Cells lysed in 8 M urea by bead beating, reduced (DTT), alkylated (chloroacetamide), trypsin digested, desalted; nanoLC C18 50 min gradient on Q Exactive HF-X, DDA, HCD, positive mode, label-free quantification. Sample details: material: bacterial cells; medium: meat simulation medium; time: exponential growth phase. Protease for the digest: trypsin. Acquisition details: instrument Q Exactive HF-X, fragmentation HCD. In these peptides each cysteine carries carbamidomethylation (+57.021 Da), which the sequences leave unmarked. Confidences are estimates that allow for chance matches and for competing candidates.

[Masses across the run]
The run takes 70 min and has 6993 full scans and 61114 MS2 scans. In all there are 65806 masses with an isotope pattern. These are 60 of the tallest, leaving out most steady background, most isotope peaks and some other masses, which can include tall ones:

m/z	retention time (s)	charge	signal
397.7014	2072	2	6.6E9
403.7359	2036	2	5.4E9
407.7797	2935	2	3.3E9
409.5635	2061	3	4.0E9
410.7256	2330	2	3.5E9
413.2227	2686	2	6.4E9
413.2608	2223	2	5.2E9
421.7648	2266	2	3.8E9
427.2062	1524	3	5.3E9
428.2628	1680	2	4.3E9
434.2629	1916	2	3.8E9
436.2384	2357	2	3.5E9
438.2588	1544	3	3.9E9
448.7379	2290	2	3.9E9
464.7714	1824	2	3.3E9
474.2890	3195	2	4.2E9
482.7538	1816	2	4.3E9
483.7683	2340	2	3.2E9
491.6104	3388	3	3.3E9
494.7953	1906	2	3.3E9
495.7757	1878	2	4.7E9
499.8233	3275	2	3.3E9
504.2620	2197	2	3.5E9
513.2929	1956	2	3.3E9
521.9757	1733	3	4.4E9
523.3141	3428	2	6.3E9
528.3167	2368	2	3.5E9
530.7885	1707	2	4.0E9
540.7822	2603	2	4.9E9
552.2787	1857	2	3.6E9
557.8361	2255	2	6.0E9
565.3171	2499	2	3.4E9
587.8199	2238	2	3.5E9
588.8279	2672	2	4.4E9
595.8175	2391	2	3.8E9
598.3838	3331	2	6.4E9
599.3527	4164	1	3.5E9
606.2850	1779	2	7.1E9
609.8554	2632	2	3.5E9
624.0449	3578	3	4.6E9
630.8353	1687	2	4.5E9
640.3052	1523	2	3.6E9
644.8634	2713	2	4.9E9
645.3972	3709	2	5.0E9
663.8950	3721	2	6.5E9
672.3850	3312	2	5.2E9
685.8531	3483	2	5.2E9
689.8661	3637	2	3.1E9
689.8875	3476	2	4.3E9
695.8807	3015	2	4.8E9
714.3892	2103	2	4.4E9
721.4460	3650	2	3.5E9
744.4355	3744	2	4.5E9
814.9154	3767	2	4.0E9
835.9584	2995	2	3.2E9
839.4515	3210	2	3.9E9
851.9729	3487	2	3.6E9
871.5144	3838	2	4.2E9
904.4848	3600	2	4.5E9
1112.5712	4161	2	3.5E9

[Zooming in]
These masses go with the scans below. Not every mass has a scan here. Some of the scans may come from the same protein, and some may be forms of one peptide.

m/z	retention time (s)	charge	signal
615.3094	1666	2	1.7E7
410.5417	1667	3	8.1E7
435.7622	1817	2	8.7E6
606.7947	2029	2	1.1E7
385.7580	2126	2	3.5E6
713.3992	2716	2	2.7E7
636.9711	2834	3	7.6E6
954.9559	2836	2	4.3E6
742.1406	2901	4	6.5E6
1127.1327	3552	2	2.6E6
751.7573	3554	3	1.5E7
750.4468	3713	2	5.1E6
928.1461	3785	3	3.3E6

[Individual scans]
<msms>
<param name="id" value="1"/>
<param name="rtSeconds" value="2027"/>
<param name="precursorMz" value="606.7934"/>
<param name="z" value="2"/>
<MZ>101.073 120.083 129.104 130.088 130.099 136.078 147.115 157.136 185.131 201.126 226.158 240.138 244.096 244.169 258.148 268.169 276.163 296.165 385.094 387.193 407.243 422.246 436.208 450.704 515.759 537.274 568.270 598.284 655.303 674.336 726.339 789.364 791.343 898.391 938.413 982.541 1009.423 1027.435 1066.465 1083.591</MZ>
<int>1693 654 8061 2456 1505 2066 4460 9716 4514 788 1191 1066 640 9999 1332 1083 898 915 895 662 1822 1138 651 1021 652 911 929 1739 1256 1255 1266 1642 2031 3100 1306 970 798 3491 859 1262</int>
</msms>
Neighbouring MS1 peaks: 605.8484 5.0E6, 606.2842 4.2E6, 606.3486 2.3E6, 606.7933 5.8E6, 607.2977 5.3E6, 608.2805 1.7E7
Potential peptides: {"[Gln->pyro-Glu]-QAIQDHDFQK": "secure, 99%"}
From: diphosphomevalonate decarboxylase (mvaD, A0A2R8A3M6)
Interpreted peaks:
| m/z | ion |
|---|---|
| 147.115 | y1 |
| 422.246 | y3 |
| 537.274 | y4 |
| 674.336 | y5 |
| 789.364 | y6 |
| 515.759 | y8²⁺ |
| 296.165 | b3 |
| 791.343 | b7 |
| 938.413 | b8 |
| 1066.465 | b9 |
| 129.104 | y1-H2O |
| 130.088 | y1-NH3 |
| 258.148 | y2-NH3 |
| 450.704 | y7-NH3²⁺ |
| 268.169 | a3 |
| 598.284 | p-NH3²⁺ |
| 101.073 | immonium Q |
| 120.083 | immonium F |
Another precursor seems to contribute: ALEGDASYEEK (2+), giving b2 185.131, y4 568.270, y5 655.303, y6 726.339, y8 898.391, y9 1027.435

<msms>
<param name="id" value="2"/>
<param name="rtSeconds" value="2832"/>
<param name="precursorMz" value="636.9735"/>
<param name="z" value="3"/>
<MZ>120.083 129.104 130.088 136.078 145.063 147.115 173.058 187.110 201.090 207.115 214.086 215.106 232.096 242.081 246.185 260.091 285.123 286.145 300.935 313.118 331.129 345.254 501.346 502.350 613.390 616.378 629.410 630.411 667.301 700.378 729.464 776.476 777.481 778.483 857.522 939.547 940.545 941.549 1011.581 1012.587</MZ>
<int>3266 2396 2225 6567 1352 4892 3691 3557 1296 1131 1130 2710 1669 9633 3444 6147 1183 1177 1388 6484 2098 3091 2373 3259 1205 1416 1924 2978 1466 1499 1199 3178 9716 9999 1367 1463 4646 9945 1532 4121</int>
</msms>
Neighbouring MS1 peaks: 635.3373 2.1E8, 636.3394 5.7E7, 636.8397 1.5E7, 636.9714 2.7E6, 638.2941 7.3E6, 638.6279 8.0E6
Potential peptides: {"HAGLQCYFTMDAGPNVK": "uncertain, 60%"}
From: diphosphomevalonate decarboxylase (mvaD, A0A2R8A3M6), if the peptide is right
Interpreted peaks:
| m/z | ion |
|---|---|
| 147.115 | y1 |
| 246.185 | y2 |
| 667.301 | b6 |
| 130.088 | y1-NH3 |
| 120.083 | immonium F |
| 136.078 | immonium Y |

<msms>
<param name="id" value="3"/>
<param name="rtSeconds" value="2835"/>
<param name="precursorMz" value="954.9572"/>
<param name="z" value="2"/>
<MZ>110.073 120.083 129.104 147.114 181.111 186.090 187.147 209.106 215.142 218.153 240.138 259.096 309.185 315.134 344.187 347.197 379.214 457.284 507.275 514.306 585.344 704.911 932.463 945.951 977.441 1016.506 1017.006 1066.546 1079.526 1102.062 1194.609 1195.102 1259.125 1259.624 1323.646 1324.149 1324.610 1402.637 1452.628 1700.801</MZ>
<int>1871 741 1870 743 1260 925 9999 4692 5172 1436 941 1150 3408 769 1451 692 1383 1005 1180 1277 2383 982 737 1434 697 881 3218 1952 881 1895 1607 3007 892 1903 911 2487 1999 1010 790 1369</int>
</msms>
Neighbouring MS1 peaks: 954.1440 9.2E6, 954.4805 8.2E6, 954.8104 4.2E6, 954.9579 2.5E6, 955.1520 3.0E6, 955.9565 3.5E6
Potential peptides: {"HAGLQCYFTMDAGPNVK": "secure, 99%"}
From: diphosphomevalonate decarboxylase (mvaD, A0A2R8A3M6)
Interpreted peaks:
| m/z | ion |
|---|---|
| 147.114 | y1 |
| 457.284 | y4 |
| 514.306 | y5 |
| 585.344 | y6 |
| 932.463 | y9 |
| 1079.526 | y10 |
| 1402.637 | y12 |
| 1700.801 | y15 |
| 209.106 | b2 |
| 379.214 | b4 |
| 507.275 | b5 |
| 977.441 | b8 |
| 1452.628 | b13 |
| 129.104 | y1-H2O |
| 181.111 | a2 |
| 945.951 | p-H2O²⁺ |
| 110.073 | immonium H |
| 120.083 | immonium F |

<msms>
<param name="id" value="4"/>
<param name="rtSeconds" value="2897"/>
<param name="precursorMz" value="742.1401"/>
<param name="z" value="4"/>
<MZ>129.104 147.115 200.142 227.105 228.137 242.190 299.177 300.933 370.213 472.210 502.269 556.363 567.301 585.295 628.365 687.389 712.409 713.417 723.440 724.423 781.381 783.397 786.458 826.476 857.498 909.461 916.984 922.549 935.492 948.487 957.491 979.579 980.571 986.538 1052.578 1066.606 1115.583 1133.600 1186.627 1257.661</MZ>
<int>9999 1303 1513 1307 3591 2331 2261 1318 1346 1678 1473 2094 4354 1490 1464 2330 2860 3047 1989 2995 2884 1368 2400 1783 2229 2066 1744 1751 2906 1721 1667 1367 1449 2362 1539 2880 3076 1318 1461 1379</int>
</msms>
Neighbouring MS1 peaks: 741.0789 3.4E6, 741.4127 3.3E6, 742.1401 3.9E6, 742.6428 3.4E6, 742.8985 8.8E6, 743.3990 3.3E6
Potential peptides: {"LKPASTDLPEPPKEAEEPTGDLNFEIK": "uncertain, 60%"}
From: Cell division protein FtsK (CKN69_12520, A0A7Z8G4E7), if the peptide is right
Interpreted peaks:
| m/z | ion |
|---|---|
| 147.115 | y1 |
| 935.492 | y8 |
| 1133.600 | y10 |
| 567.301 | y10²⁺ |
| 957.491 | y17²⁺ |
| 242.190 | b2 |
| 826.476 | b8 |
| 1052.578 | b10 |
| 916.984 | b17²⁺ |
| 129.104 | y1-H2O |
| 1115.583 | y10-H2O |
| 948.487 | y17-H2O²⁺ |
| 472.210 | PASTD internal |
| 585.295 | PASTDL internal |
Another precursor seems to contribute: LNAAEEAVQEAAIR (2+), giving b2 228.137, b3 299.177, b4 370.213, y6 687.389, y7 786.458, y8 857.498, y9 986.538, y11 1186.627, y12 1257.661

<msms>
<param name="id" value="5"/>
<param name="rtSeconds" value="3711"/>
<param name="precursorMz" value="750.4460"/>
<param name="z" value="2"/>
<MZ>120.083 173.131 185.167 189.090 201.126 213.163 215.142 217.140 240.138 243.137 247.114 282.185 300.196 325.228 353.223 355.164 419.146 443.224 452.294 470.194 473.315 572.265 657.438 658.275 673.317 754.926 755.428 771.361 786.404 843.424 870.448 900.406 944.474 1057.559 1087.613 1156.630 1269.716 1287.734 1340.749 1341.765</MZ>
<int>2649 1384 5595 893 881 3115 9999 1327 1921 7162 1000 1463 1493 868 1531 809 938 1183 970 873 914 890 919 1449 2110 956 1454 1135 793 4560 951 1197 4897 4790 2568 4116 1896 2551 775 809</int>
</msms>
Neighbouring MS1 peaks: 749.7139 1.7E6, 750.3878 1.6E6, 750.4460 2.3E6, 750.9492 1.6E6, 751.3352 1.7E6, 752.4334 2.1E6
Potential peptides: {"IVSLSDDIALALAAK": "probable, 90%"}
From: Cell division protein FtsK (CKN69_12520, A0A7Z8G4E7)
Interpreted peaks:
| m/z | ion |
|---|---|
| 473.315 | y5 |
| 657.438 | y7 |
| 1087.613 | y11 |
| 1287.734 | y13 |
| 213.163 | b2 |
| 300.196 | b3 |
| 201.126 | y2-NH3 |
| 1269.716 | y13-H2O |
| 282.185 | b3-H2O |
| 185.167 | a2 |

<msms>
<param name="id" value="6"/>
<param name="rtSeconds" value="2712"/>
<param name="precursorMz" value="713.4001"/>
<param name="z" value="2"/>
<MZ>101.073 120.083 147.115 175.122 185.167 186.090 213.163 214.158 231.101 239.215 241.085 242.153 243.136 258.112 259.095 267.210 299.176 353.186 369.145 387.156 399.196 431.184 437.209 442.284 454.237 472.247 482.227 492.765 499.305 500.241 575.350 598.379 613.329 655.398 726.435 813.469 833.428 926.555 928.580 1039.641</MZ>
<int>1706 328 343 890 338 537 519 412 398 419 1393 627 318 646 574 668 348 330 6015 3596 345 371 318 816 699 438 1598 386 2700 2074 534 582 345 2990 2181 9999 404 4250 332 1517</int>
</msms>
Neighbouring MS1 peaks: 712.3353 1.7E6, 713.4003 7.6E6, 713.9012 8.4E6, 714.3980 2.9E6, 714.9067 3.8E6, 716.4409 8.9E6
Potential peptides: {"EEQLISAGVGPGIR": "secure, 99%"}
From: diphosphomevalonate decarboxylase (mvaD, A0A2R8A3M6)
Interpreted peaks:
| m/z | ion |
|---|---|
| 175.122 | y1 |
| 442.284 | y4 |
| 499.305 | y5 |
| 598.379 | y6 |
| 655.398 | y7 |
| 726.435 | y8 |
| 813.469 | y9 |
| 926.555 | y10 |
| 1039.641 | y11 |
| 259.095 | b2 |
| 387.156 | b3 |
| 500.241 | b4 |
| 613.329 | b5 |
| 575.350 | y12-H2O²⁺ |
| 241.085 | b2-H2O |
| 369.145 | b3-H2O |
| 482.227 | b4-H2O |
| 231.101 | a2 |
| 472.247 | a4 |
| 214.158 | QL-CO internal |
| 242.153 | QL internal |
| 258.112 | EQ internal |
| 101.073 | immonium Q |

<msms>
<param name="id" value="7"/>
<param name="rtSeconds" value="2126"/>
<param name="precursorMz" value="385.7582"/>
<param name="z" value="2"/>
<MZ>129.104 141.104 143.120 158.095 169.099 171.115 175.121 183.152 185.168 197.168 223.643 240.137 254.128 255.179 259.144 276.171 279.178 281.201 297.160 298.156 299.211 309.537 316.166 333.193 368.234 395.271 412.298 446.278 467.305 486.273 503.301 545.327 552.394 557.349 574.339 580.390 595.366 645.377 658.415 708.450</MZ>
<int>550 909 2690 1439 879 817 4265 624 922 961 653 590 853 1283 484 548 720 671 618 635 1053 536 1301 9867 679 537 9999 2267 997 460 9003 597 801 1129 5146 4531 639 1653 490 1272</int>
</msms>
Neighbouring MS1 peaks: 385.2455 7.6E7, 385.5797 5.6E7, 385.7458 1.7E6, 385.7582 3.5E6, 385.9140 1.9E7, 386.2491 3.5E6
Potential peptides: no peptide assigned

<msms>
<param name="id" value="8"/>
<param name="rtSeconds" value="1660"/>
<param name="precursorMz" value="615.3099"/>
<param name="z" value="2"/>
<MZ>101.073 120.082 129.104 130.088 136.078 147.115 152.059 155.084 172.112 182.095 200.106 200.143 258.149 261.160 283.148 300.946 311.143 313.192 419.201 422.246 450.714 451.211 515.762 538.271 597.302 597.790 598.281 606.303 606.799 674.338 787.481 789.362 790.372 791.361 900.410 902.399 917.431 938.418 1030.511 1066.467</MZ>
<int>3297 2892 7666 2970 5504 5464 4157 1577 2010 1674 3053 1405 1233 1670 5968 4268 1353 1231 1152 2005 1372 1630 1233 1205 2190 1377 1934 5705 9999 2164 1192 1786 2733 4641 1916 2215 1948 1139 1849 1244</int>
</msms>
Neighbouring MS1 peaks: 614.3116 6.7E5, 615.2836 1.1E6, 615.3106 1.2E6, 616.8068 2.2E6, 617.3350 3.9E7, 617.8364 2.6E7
Compared with scan 1, the neutral mass is about 17.03 Da heavier. Shared peaks include that scan's y1, y3, y5, y6 and y8²⁺. Moved by the same mass: scan 1's b3 to 313.192.
Potential peptides: {"QAIQDHDFQK": "secure, 99%"}
From: diphosphomevalonate decarboxylase (mvaD, A0A2R8A3M6)
Interpreted peaks:
| m/z | ion |
|---|---|
| 147.115 | y1 |
| 422.246 | y3 |
| 674.338 | y5 |
| 789.362 | y6 |
| 917.431 | y7 |
| 1030.511 | y8 |
| 515.762 | y8²⁺ |
| 200.106 | b2 |
| 313.192 | b3 |
| 129.104 | y1-H2O |
| 130.088 | y1-NH3 |
| 258.149 | y2-NH3 |
| 182.095 | b2-H2O |
| 538.271 | b5-H2O |
| 938.418 | b8-NH3 |
| 1066.467 | b9-NH3 |
| 101.073 | a1 |
| 172.112 | a2 |
| 606.303 | p-H2O²⁺ |
| 606.799 | p-NH3²⁺ |
| 120.082 | immonium F |

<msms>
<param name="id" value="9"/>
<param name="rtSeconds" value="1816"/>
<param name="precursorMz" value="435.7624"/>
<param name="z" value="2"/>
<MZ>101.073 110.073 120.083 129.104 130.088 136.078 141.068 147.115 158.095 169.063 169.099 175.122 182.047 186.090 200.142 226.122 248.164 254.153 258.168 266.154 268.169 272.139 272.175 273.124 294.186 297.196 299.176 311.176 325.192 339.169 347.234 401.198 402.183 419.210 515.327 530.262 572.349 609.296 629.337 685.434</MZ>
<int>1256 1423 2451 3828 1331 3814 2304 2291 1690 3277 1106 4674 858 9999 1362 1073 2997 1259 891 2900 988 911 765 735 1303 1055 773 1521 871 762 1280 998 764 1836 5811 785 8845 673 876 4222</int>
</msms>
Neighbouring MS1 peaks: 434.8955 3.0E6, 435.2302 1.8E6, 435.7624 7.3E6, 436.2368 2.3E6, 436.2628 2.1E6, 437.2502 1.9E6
Potential peptides: {"ANLGPAVTK": "secure, 99%"}
From: Cell division protein FtsK (CKN69_12520, A0A7Z8G4E7)
Interpreted peaks:
| m/z | ion |
|---|---|
| 147.115 | y1 |
| 248.164 | y2 |
| 347.234 | y3 |
| 515.327 | y5 |
| 258.168 | y5²⁺ |
| 572.349 | y6 |
| 685.434 | y7 |
| 186.090 | b2 |
| 299.176 | b3 |
| 129.104 | y1-H2O |
| 130.088 | y1-NH3 |
| 169.063 | b2-NH3 |
| 339.169 | b4-NH3 |
| 158.095 | a2 |
| 169.099 | PA internal |
| 226.122 | GPA internal |
| 268.169 | LGP internal |
| 325.192 | GPAV internal |

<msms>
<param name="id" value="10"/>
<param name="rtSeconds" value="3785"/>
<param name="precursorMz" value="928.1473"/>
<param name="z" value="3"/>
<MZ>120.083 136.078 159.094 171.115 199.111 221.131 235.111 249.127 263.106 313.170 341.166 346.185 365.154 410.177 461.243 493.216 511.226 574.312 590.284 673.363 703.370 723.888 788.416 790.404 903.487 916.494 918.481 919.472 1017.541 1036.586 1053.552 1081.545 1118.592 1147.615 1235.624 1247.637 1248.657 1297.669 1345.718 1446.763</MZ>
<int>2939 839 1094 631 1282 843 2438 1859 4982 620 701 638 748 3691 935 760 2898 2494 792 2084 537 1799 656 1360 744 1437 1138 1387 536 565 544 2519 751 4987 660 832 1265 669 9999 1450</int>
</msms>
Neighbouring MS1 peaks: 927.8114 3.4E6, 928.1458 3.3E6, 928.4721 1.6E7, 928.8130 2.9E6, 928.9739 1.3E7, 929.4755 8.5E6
Potential peptides: {"RTVETSPFYPGWLETTPLDLAEMK selected as M+1": "probable, 90%"}
From: diphosphomevalonate decarboxylase (mvaD, A0A2R8A3M6)
Interpreted peaks:
| m/z | ion |
|---|---|
| 916.494 | y8 |
| 1017.541 | y9 |
| 1118.592 | y10 |
| 1247.637 | y11 |
| 918.481 | b8 |
| 1081.545 | b9 |
| 1235.624 | b11 |
| 1053.552 | a9 |
| 120.083 | immonium F |
| 136.078 | immonium Y |
| 159.094 | immonium W |

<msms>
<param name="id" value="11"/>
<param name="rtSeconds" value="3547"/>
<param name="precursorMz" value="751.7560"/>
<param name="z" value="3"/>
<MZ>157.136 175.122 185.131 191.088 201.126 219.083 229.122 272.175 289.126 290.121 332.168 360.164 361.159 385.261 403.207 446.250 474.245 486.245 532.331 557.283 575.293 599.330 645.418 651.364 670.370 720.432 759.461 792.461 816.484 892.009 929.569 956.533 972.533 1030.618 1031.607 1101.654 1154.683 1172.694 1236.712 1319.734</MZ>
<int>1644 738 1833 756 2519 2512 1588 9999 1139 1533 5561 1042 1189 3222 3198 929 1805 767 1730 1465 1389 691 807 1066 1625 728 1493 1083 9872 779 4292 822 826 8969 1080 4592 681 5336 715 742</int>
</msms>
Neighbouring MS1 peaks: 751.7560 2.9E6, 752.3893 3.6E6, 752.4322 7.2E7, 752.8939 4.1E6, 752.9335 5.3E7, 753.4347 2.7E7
Potential peptides: {"DIIEAQPLHPENLLEVPLGR": "probable, 90%"}
From: Cell division protein FtsK (CKN69_12520, A0A7Z8G4E7)
Interpreted peaks:
| m/z | ion |
|---|---|
| 175.122 | y1 |
| 1236.712 | y11 |
| 792.461 | y14²⁺ |
| 892.009 | y16²⁺ |
| 956.533 | y17²⁺ |
| 229.122 | b2 |
| 201.126 | a2 |
Another precursor seems to contribute: AIM[Oxidation]AATLGNLFIPR (2+), giving b2 185.131, y2 272.175, b3 332.168, y3 385.261, b4 403.207, b5 474.245, y4 532.331, b6 575.293, y5 645.418, y6 759.461, y7 816.484, y8 929.569, b10 972.533, y9 1030.618, y10 1101.654, y11 1172.694, y12 1319.734

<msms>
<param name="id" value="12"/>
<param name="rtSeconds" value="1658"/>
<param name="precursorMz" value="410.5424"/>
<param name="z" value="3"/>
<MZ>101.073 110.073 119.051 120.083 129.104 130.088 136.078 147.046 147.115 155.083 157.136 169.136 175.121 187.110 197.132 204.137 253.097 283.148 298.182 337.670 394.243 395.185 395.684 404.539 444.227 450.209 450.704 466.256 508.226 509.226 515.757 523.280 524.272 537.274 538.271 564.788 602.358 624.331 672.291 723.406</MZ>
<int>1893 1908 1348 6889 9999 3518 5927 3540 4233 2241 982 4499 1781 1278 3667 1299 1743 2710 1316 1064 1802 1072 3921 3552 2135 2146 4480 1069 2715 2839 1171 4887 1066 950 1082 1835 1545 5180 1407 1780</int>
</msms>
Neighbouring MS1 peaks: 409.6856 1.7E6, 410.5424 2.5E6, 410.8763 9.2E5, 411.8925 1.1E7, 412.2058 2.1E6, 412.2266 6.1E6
Relative to scan 1, the neutral mass is about 17.03 Da heavier. Recurring here: scan 1's y1, y4 and y8²⁺.
Potential peptides: {"QAIQDHDFQK": "secure, 99%"}
From: diphosphomevalonate decarboxylase (mvaD, A0A2R8A3M6)
Interpreted peaks:
| m/z | ion |
|---|---|
| 147.115 | y1 |
| 537.274 | y4 |
| 337.670 | y5²⁺ |
| 395.185 | y6²⁺ |
| 515.757 | y8²⁺ |
| 129.104 | y1-H2O |
| 130.088 | y1-NH3 |
| 450.209 | y7-H2O²⁺ |
| 450.704 | y7-NH3²⁺ |
| 538.271 | b5-H2O |
| 395.684 | b7-H2O²⁺ |
| 101.073 | a1 |
| 404.539 | p-H2O³⁺ |
| 110.073 | immonium H |
| 120.083 | immonium F |

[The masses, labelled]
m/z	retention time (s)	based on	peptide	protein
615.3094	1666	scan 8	QAIQDHDFQK	mvaD
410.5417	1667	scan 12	QAIQDHDFQK	mvaD
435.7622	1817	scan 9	ANLGPAVTK	Cell division protein FtsK (A0A7Z8G4E7)
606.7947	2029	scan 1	[Gln->pyro-Glu]-QAIQDHDFQK	mvaD
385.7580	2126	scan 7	unknown	-
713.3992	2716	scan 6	EEQLISAGVGPGIR	mvaD
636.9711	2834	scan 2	HAGLQCYFTMDAGPNVK (uncertain)	mvaD, if the peptide is right
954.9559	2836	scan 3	HAGLQCYFTMDAGPNVK	mvaD
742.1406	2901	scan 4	LKPASTDLPEPPKEAEEPTGDLNFEIK (uncertain)	Cell division protein FtsK (A0A7Z8G4E7), if the peptide is right
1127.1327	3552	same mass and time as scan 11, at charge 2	DIIEAQPLHPENLLEVPLGR	Cell division protein FtsK (A0A7Z8G4E7)
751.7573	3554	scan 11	DIIEAQPLHPENLLEVPLGR	Cell division protein FtsK (A0A7Z8G4E7)
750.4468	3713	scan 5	IVSLSDDIALALAAK	Cell division protein FtsK (A0A7Z8G4E7)
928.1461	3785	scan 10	RTVETSPFYPGWLETTPLDLAEMK selected as M+1	mvaD

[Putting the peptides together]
- Scans 1, 3, 6, 8, 10 and 12: 4 peptides of diphosphomevalonate decarboxylase (mvaD, A0A2R8A3M6). These scans cover residues 196-229, 271-287 and 308-321 of its 323 residues. Scan 2 may belong here too.
- Scans 5, 9 and 11: 3 peptides of Cell division protein FtsK (CKN69_12520, A0A7Z8G4E7). These scans cover residues 349-357, 371-385 and 415-434 of its 781 residues. Scan 4 may belong here too.